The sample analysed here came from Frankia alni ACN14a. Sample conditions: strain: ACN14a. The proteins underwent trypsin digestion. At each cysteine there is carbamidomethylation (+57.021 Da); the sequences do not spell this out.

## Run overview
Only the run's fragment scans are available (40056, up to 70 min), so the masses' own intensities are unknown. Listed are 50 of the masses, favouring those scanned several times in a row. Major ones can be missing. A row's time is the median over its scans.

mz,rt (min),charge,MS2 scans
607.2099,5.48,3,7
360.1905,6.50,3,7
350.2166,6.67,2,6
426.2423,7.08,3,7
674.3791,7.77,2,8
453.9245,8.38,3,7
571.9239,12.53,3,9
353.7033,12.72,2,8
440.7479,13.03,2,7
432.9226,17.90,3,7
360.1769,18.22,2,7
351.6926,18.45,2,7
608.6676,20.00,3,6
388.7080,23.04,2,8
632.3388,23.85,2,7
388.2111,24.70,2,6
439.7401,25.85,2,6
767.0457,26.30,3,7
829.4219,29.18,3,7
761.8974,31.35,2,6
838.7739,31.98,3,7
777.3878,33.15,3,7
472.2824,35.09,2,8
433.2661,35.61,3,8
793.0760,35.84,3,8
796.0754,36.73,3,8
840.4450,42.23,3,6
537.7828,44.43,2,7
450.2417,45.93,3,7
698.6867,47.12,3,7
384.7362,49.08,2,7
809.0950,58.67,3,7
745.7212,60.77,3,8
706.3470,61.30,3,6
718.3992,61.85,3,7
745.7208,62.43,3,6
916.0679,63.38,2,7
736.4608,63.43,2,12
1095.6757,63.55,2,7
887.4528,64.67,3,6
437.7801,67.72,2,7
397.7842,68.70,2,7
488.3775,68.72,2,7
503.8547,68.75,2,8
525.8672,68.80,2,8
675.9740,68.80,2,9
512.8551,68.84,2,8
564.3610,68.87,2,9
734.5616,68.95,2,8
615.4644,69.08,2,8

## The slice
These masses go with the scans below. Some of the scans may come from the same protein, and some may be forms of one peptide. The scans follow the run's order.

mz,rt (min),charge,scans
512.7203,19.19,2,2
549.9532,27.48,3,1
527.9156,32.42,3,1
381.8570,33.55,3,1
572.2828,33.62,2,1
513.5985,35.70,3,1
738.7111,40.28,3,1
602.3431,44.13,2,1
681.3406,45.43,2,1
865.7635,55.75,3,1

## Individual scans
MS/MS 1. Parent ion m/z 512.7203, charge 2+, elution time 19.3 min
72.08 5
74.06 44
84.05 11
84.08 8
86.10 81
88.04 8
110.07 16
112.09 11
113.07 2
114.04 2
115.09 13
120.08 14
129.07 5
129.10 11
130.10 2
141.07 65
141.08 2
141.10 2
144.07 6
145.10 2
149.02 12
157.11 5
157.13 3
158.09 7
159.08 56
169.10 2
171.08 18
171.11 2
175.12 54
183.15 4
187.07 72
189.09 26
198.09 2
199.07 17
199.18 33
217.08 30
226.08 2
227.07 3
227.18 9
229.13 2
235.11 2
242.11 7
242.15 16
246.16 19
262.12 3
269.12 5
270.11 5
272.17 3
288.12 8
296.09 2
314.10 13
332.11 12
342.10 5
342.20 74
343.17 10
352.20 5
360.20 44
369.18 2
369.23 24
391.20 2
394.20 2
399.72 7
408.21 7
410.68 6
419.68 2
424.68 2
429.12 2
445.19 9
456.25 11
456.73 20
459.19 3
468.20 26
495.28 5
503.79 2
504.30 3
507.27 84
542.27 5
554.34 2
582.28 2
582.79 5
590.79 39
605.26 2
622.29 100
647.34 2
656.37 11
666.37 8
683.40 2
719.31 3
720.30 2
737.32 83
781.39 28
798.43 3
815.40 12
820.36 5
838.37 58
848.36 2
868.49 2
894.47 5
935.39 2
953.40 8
What it could be: {"ADTDDFNAR": "near certain"}
From: Uncharacterized protein (FRAAL1295, Q0RR66)
Peak annotations: 74.06 T immonium | 88.04 D immonium | 112.09 R-NH3 immonium | 120.08 F immonium | 157.11 y1-H2O | 158.09 y1-NH3 | 159.08 a2 | 175.12 y1 | 187.07 b2 | 189.09 int DT-CO | 199.07 int DT-H2O | 217.08 int DT | 229.13 y2-NH3 | 246.16 y2 | 262.12 int FN | 270.11 b3-H2O | 288.12 b3 | 314.10 int DTD-H2O | 332.11 int DTD | 343.17 y3-NH3 | 360.20 y3 | 410.68 y7-H2O^2+ | 419.68 y7^2+ | 468.20 y8-H2O^2+ | 507.27 y4 | 605.26 y5-NH3 | 622.29 y5 | 719.31 y6-H2O | 720.30 y6-NH3 | 737.32 y6 | 820.36 y7-H2O | 838.37 y7 | 935.39 y8-H2O | 953.40 y8

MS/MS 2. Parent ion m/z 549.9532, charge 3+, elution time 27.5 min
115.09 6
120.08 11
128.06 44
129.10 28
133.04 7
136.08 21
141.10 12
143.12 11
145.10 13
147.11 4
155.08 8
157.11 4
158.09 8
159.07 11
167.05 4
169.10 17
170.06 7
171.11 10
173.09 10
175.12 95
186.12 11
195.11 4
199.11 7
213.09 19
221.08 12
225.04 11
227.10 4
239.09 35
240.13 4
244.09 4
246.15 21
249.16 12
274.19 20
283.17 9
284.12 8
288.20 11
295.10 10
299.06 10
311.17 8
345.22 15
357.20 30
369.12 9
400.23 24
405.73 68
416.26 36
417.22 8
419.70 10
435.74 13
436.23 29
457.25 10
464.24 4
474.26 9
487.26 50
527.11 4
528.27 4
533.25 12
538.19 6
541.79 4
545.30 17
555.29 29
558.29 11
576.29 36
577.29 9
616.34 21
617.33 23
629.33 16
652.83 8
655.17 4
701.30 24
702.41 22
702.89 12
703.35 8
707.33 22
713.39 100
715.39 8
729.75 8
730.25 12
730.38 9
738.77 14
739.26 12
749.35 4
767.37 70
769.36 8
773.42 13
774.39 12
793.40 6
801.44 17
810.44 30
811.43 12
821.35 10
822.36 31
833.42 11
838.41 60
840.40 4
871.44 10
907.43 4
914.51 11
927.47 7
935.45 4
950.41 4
What it could be: {"ARTPEPDAPPAAALDR": "near certain"}
From: Pyruvate dehydrogenase E1 component, alpha subunit (FRAAL0071, Q0RUI6)
Peak annotations: 157.11 y1-H2O | 158.09 y1-NH3 | 175.12 y1 | 357.20 y7^2+ | 405.73 y8^2+ | 419.70 b8^2+ | 528.27 y5-NH3 | 545.30 y5 | 555.29 b5 | 616.34 y6 | 713.39 y7 | 749.35 b7-H2O | 767.37 b7 | 810.44 y8 | 838.41 b8

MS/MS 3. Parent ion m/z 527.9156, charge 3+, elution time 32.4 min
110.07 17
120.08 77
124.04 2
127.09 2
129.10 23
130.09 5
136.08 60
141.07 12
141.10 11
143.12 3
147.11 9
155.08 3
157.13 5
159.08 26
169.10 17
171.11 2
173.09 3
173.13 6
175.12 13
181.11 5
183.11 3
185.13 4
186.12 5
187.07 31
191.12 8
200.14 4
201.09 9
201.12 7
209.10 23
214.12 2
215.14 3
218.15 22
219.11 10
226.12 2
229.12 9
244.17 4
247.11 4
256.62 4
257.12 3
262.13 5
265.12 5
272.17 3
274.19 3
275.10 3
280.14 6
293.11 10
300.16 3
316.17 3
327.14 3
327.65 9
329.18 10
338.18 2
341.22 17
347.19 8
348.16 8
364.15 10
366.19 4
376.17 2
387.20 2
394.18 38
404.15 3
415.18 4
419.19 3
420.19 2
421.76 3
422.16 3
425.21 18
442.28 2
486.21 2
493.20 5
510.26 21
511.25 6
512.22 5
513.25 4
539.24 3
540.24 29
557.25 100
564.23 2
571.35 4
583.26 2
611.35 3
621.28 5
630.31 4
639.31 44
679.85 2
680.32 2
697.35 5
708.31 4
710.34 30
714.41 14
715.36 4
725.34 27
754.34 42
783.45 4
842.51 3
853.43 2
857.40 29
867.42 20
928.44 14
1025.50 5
What it could be: {"HAANYPAFAEYEAK": "near certain"}
From: Uncharacterized protein (FRAAL1295, Q0RR66)
Peak annotations: 110.07 H immonium | 120.08 F immonium | 129.10 y1-H2O | 130.09 y1-NH3 | 136.08 Y immonium | 141.10 int PA-CO | 147.11 y1 | 169.10 int PA | 173.09 int AE-CO | 181.11 a2 | 191.12 int AF-CO | 200.14 y2-H2O | 201.09 int AE | 201.12 y2-NH3 | 209.10 b2 | 218.15 y2 | 219.11 int AF | 257.12 int AAN | 262.13 b3-H2O | 265.12 int EY-CO | 275.10 int EY-H2O | 280.14 b3 | 293.11 int EY | 316.17 int PAF | 327.65 b6^2+ | 329.18 y3-H2O | 347.19 y3 | 348.16 int FAE | 364.15 int AEY | 366.19 a4 | 376.17 b4-H2O | 387.20 int PAFA | 394.18 b4 | 404.15 int EYE-H2O | 419.19 int AFAE | 420.19 int AANY | 422.16 int EYE | 493.20 int AEYE | 510.26 y4 | 513.25 y9^2+ | 539.24 b5-H2O | 557.25 b5 | 621.28 y5-H2O | 639.31 y5 | 708.31 b7-NH3 | 710.34 y6 | 725.34 b7 | 857.40 y7 | 928.44 y8 | 1025.50 y9
Probable co-eluting peptide: GELDVDSYR, charge 2, m/z 527.25; its peaks: 175.12 y1 | 187.07 b2 | 300.16 b3 | 338.18 y2 | 415.18 b4 | 425.21 y3 | 540.24 y4 | 754.34 y6 | 867.42 y7

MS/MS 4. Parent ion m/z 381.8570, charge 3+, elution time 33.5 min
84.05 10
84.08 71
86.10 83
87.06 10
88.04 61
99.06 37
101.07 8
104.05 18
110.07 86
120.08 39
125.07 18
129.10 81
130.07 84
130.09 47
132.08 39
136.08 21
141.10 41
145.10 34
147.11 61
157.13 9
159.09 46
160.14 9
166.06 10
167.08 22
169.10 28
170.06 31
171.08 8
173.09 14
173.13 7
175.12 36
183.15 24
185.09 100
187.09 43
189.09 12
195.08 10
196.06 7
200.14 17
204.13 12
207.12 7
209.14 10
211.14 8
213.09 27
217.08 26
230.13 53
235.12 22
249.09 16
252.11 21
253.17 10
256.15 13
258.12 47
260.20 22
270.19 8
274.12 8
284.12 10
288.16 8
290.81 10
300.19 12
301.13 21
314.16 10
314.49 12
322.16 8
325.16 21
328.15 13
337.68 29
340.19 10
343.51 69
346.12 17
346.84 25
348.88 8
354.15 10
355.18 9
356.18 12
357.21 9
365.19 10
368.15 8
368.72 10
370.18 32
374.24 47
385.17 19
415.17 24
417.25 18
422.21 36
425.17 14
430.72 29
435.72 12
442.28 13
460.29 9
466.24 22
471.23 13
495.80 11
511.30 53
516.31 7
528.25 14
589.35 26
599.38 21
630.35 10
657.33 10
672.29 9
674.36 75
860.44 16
What it could be: {"DPAWYHNLK": "near certain"}
From: Uncharacterized protein (FRAAL1295, Q0RR66)
Peak annotations: 84.08 K-NH3 immonium | 86.10 L/I immonium | 87.06 N immonium | 88.04 a1 | 110.07 H immonium | 129.10 y1-H2O | 130.09 y1-NH3 | 136.08 Y immonium | 147.11 y1 | 159.09 W immonium | 185.09 a2 | 195.08 b2-H2O | 213.09 b2 | 256.15 y4^2+ | 260.20 y2 | 284.12 b3 | 337.68 y5^2+ | 343.51 y8^3+ | 355.18 int PAW | 357.21 y3-NH3 | 365.19 int HNL | 374.24 y3 | 415.17 int YHN | 422.21 y6-NH3^2+ | 430.72 y6^2+ | 466.24 y7^2+ | 511.30 y4 | 528.25 int YHNL | 657.33 y5-NH3 | 674.36 y5 | 860.44 y6

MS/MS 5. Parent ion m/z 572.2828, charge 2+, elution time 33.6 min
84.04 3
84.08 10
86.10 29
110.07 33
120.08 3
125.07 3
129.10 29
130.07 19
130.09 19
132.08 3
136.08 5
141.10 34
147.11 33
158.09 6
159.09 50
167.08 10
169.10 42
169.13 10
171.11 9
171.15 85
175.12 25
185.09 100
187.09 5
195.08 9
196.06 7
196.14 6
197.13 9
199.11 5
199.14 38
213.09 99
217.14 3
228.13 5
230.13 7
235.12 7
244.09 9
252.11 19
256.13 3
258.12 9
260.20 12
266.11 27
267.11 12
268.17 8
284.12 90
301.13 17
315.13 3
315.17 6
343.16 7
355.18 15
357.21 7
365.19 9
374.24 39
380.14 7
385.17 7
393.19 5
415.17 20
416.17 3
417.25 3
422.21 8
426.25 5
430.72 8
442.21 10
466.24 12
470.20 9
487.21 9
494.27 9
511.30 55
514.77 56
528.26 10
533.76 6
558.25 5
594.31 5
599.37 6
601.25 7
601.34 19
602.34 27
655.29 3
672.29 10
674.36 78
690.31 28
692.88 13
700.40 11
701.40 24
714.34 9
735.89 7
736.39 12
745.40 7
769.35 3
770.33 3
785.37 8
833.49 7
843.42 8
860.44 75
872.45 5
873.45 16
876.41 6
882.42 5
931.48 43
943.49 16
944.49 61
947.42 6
Same neutral mass as scan 4, in a different charge state and at about the same time. Shared peaks include that scan's y1, y2, y3, y4, y5, y6, y6^2+ and y7^2+.
What it could be: {"DPAWYHNLK": "near certain"}
From: Uncharacterized protein (FRAAL1295, Q0RR66)
Peak annotations: 84.08 K-NH3 immonium | 86.10 L/I immonium | 110.07 H immonium | 129.10 y1-H2O | 130.09 y1-NH3 | 136.08 Y immonium | 141.10 int PA-CO | 147.11 y1 | 159.09 W immonium | 169.10 int PA | 185.09 a2 | 195.08 b2-H2O | 213.09 b2 | 228.13 int NL | 230.13 int AW-CO | 252.11 int HN | 256.13 a3 | 258.12 int AW | 260.20 y2 | 266.11 b3-H2O | 284.12 b3 | 301.13 int YH | 355.18 int PAW | 357.21 y3-NH3 | 365.19 int HNL | 374.24 y3 | 415.17 int YHN | 422.21 y6-NH3^2+ | 430.72 y6^2+ | 442.21 a4 | 466.24 y7^2+ | 470.20 b4 | 487.21 int WYH | 494.27 y4-NH3 | 511.30 y4 | 514.77 y8^2+ | 558.25 int AWYH | 674.36 y5 | 770.33 b6 | 843.42 y6-NH3 | 860.44 y6 | 931.48 y7

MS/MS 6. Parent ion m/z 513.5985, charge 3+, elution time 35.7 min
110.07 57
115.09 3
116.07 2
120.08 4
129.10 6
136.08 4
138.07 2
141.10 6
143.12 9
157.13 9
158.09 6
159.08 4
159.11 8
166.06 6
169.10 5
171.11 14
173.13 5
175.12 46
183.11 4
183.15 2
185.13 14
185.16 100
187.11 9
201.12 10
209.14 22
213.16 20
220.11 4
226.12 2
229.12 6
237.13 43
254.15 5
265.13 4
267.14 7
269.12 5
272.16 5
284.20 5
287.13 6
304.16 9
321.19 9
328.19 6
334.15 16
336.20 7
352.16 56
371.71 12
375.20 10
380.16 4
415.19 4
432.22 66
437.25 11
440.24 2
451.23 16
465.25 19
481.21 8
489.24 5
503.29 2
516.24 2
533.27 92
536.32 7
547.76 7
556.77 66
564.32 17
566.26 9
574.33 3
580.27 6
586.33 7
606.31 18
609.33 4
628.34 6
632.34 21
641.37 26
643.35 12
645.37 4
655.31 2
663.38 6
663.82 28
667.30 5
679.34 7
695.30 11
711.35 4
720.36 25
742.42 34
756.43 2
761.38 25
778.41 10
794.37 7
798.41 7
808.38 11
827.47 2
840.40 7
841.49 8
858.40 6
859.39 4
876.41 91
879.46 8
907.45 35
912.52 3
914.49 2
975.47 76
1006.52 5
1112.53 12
What it could be: {"VLDVHVDEVTGAER": "near certain"}
From: Uncharacterized protein (FRAAL1295, Q0RR66)
Peak annotations: 110.07 H immonium | 158.09 y1-NH3 | 159.08 int TG | 175.12 y1 | 185.16 a2 | 209.14 int VH-CO | 213.16 b2 | 229.12 int LD | 237.13 int VH | 267.14 y5^2+ | 287.13 y2-NH3 | 304.16 y2 | 328.19 b3 | 336.20 int VHV | 352.16 int DVH | 375.20 y3 | 415.19 y4-NH3 | 432.22 y4 | 451.23 int DVHV | 465.25 int LDVH | 481.21 int HVDE | 516.24 y5-NH3 | 533.27 y5 | 536.32 a5 | 547.76 y10-H2O^2+ | 556.77 y10^2+ | 564.32 b5 | 606.31 y11^2+ | 632.34 y6 | 645.37 b6-H2O | 663.38 b6 | 663.82 y12^2+ | 711.35 y13-H2O^2+ | 720.36 y13^2+ | 761.38 y7 | 778.41 b7 | 858.40 y8-H2O | 876.41 y8 | 879.46 a8 | 907.45 b8 | 975.47 y9 | 1006.52 b9 | 1112.53 y10
Probable co-eluting peptide: LSALGPGGLSR, charge 2, m/z 514.30; its peaks: 201.12 b2 | 272.16 b3 | 586.33 y6 | 643.35 y7 | 756.43 y8 | 827.47 y9

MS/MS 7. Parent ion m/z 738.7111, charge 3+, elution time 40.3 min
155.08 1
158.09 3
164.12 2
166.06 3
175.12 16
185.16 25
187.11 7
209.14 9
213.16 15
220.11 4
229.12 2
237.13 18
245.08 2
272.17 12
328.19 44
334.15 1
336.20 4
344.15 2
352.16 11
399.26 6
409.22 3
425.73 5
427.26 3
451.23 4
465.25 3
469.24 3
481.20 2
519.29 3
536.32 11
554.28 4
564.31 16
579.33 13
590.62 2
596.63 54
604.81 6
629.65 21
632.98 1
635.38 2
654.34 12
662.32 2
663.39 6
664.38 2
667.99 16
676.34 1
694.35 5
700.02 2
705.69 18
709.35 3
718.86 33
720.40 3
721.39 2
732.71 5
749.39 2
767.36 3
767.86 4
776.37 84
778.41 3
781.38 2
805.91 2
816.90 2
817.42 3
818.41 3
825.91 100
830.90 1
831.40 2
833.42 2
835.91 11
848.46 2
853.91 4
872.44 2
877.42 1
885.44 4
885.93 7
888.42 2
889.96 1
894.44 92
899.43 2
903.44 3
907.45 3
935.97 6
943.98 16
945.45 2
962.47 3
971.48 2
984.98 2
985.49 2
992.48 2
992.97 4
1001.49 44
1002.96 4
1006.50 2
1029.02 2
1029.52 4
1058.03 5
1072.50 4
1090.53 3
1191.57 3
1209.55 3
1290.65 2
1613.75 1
Compared with scan 6, this peptide measures about 675.34 Da heavier. Shared peaks include scan 6's b2, b3, b5, b7, b8 and y1. Moved by the same mass, divided by the ion's charge: that scan's y5^2+ to 604.81 (y11^2+ here), y10^2+ to 894.44 (y16^2+ here), y11^2+ to 943.98 (y17^2+ here), y12^2+ to 1001.49 (y18^2+ here), y13^2+ to 1058.03 (y19^2+ here).
What it could be: {"VLDVHVDEVTGAERDAVYAR": "near certain"}
From: Uncharacterized protein (FRAAL1295, Q0RR66)
Peak annotations: 158.09 y1-NH3 | 175.12 y1 | 185.16 a2 | 209.14 int VH-CO | 213.16 b2 | 229.12 int LD | 237.13 int VH | 245.08 int DE | 328.19 b3 | 336.20 int VHV | 344.15 int VDE | 352.16 int DVH | 399.26 a4 | 409.22 y3 | 425.73 y7^2+ | 427.26 b4 | 451.23 int DVHV | 465.25 int LDVH | 481.20 int HVDE | 536.32 a5 | 554.28 b10^2+ | 564.31 b5 | 579.33 y5 | 604.81 y11^2+ | 629.65 y17^3+ | 654.34 y12^2+ | 667.99 y18^3+ | 676.34 y6-H2O | 694.35 y6 | 705.69 y19^3+ | 718.86 y13^2+ | 732.71 p-H2O^3+ | 767.36 y14-H2O^2+ | 767.86 y14-NH3^2+ | 776.37 y14^2+ | 778.41 b7 | 816.90 y15-H2O^2+ | 818.41 b15^2+ | 825.91 y15^2+ | 833.42 y7-NH3 | 853.91 b16^2+ | 885.93 y16-NH3^2+ | 894.44 y16^2+ | 907.45 b8 | 943.98 y17^2+ | 962.47 y8-NH3 | 984.98 b18^2+ | 992.48 y18-H2O^2+ | 992.97 y18-NH3^2+ | 1001.49 y18^2+ | 1058.03 y19^2+ | 1090.53 y10-NH3 | 1191.57 y11-NH3 | 1290.65 y12-NH3

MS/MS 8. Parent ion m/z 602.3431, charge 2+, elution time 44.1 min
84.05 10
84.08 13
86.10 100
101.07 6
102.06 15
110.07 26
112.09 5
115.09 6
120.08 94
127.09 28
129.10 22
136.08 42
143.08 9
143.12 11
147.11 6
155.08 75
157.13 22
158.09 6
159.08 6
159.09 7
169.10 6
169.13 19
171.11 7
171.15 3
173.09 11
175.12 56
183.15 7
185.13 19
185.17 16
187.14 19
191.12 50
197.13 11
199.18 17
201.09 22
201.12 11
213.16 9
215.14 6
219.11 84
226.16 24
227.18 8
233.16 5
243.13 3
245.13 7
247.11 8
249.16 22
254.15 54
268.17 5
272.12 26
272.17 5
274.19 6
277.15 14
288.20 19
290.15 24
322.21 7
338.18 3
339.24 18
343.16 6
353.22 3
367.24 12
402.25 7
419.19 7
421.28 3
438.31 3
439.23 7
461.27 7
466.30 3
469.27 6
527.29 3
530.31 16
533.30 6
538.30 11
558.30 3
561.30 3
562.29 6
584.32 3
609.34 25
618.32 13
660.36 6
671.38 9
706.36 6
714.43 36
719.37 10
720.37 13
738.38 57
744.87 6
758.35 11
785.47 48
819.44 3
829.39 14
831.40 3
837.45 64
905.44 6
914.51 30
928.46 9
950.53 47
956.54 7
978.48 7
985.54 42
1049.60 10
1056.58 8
What it could be: {"GPVLVEAVTYR": "near certain"}
From: Pyruvate dehydrogenase E1 component, alpha subunit (FRAAL0071, Q0RUI6)
Peak annotations: 84.05 E-H2O immonium | 86.10 L/I immonium | 102.06 E immonium | 112.09 R-NH3 immonium | 127.09 a2 | 136.08 Y immonium | 155.08 b2 | 158.09 y1-NH3 | 175.12 y1 | 226.16 a3 | 254.15 b3 | 338.18 y2 | 339.24 a4 | 367.24 b4 | 438.31 a5 | 439.23 y3 | 466.30 b5 | 538.30 y4 | 609.34 y5 | 720.37 y6-H2O | 738.38 y6 | 819.44 y7-H2O | 837.45 y7 | 950.53 y8 | 1049.60 y9
Probable co-eluting peptide: FAAEALAQNLR, charge 2, m/z 602.32; its peaks: 219.11 b2 | 288.20 y2 | 290.15 b3 | 402.25 y3 | 419.19 b4 | 530.31 y4 | 714.43 y6 | 785.47 y7 | 914.51 y8 | 985.54 y9 | 1056.58 y10

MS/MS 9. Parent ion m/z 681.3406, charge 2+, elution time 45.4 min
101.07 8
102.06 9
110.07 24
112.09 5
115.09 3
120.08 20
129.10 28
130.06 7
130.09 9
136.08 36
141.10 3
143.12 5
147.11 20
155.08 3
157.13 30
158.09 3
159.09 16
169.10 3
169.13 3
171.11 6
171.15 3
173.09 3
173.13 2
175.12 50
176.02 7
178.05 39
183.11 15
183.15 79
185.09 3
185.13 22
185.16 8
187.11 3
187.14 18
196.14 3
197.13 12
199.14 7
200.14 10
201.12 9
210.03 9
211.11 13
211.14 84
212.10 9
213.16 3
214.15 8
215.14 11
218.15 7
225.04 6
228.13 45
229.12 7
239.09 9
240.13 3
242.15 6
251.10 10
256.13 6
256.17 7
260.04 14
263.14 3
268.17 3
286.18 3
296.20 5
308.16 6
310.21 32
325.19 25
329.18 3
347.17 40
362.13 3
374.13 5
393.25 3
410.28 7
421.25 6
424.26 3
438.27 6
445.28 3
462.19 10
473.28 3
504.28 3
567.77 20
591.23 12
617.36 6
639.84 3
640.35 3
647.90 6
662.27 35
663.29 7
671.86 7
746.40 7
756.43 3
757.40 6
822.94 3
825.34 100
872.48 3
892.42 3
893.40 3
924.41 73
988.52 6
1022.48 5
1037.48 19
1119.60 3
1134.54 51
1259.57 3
What it could be: {"INPLVYAEDGDR": "near certain"}
From: Uncharacterized protein (FRAAL1295, Q0RR66)
Peak annotations: 102.06 E immonium | 112.09 R-NH3 immonium | 136.08 Y immonium | 158.09 y1-NH3 | 175.12 y1 | 183.15 int PL-CO | 185.16 int LV-CO | 200.14 a2 | 211.11 b2-NH3 | 211.14 int PL | 212.10 int NP | 213.16 int LV | 228.13 b2 | 263.14 int VY | 308.16 b3-NH3 | 310.21 int PLV | 325.19 b3 | 347.17 y3 | 410.28 a4 | 421.25 b4-NH3 | 424.26 int NPLV | 438.27 b4 | 462.19 y4 | 473.28 int PLVY | 567.77 y10^2+ | 591.23 y5 | 662.27 y6 | 825.34 y7 | 924.41 y8 | 1037.48 y9 | 1134.54 y10

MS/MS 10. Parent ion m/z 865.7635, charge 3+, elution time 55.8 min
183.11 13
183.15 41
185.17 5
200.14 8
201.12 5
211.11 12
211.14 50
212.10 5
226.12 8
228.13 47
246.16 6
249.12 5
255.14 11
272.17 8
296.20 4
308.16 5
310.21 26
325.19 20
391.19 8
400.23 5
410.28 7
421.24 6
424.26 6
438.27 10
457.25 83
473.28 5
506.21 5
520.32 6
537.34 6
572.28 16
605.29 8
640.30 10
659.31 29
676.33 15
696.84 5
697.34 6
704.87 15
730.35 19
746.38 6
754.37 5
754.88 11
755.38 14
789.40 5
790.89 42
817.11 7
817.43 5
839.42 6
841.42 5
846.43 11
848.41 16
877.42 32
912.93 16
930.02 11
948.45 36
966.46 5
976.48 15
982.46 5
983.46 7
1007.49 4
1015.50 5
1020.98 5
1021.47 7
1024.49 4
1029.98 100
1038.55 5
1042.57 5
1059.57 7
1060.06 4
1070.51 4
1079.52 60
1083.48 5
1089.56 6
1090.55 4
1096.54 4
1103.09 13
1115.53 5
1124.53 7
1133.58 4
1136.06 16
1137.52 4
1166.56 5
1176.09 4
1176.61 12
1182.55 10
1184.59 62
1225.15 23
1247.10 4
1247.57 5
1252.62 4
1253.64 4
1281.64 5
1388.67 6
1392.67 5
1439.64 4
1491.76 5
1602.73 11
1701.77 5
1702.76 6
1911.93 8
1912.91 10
Compared with scan 9, the neutral mass is about 1233.60 Da heavier. Shared peaks include that scan's b2, b3 and b4. Shifted by that mass, divided by the ion's charge: scan 9's y10^2+ to 1184.59 (y22^2+ here).
What it could be: {"INPLVYAEDGDRYLVFASN[Deamidated]GGAPR": "near certain"}
From: Uncharacterized protein (FRAAL1295, Q0RR66)
Peak annotations: 183.15 int PL-CO | 200.14 a2 | 211.11 b2-NH3 | 211.14 int PL | 212.10 int NP | 226.12 int GAP | 228.13 b2 | 255.14 y2-NH3 | 272.17 y2 | 308.16 b3-NH3 | 310.21 int PLV | 325.19 b3 | 400.23 y4 | 410.28 a4 | 421.24 b4-NH3 | 424.26 int NPLV | 438.27 b4 | 457.25 y5 | 473.28 int PLVY | 520.32 b5-NH3 | 537.34 b5 | 572.28 y6 | 659.31 y7 | 704.87 y13^2+ | 730.35 y8 | 790.89 y15^2+ | 848.41 y16^2+ | 877.42 y9 | 912.93 y17^2+ | 948.45 y18^2+ | 976.48 y10 | 1020.98 y19-H2O^2+ | 1021.47 y19-NH3^2+ | 1029.98 y19^2+ | 1070.51 y20-H2O^2+ | 1079.52 y20^2+ | 1089.56 y11 | 1136.06 y21^2+ | 1184.59 y22^2+

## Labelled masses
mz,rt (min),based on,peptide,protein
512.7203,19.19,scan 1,ADTDDFNAR,Uncharacterized protein (Q0RR66)
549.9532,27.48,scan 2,ARTPEPDAPPAAALDR,"Pyruvate dehydrogenase E1 component, alpha subunit (Q0RUI6)"
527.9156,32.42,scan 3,HAANYPAFAEYEAK,Uncharacterized protein (Q0RR66)
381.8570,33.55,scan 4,DPAWYHNLK,Uncharacterized protein (Q0RR66)
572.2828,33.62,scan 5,DPAWYHNLK,Uncharacterized protein (Q0RR66)
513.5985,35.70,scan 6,VLDVHVDEVTGAER,Uncharacterized protein (Q0RR66)
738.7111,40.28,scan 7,VLDVHVDEVTGAERDAVYAR,Uncharacterized protein (Q0RR66)
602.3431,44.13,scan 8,GPVLVEAVTYR,"Pyruvate dehydrogenase E1 component, alpha subunit (Q0RUI6)"
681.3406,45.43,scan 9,INPLVYAEDGDR,Uncharacterized protein (Q0RR66)
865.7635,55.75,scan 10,INPLVYAEDGDRYLVFASN[Deamidated]GGAPR,Uncharacterized protein (Q0RR66)

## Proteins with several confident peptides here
- Scans 1, 3, 4, 5, 6, 7, 9 and 10: 7 peptides of Uncharacterized protein (FRAAL1295, Q0RR66). These scans cover residues 11-19, 55-87 and 100-133 of its 149 residues.
- Scans 2 and 8: 2 peptides of Pyruvate dehydrogenase E1 component, alpha subunit (FRAAL0071, Q0RUI6). These scans cover residues 24-39 and 287-297 of its 431 residues.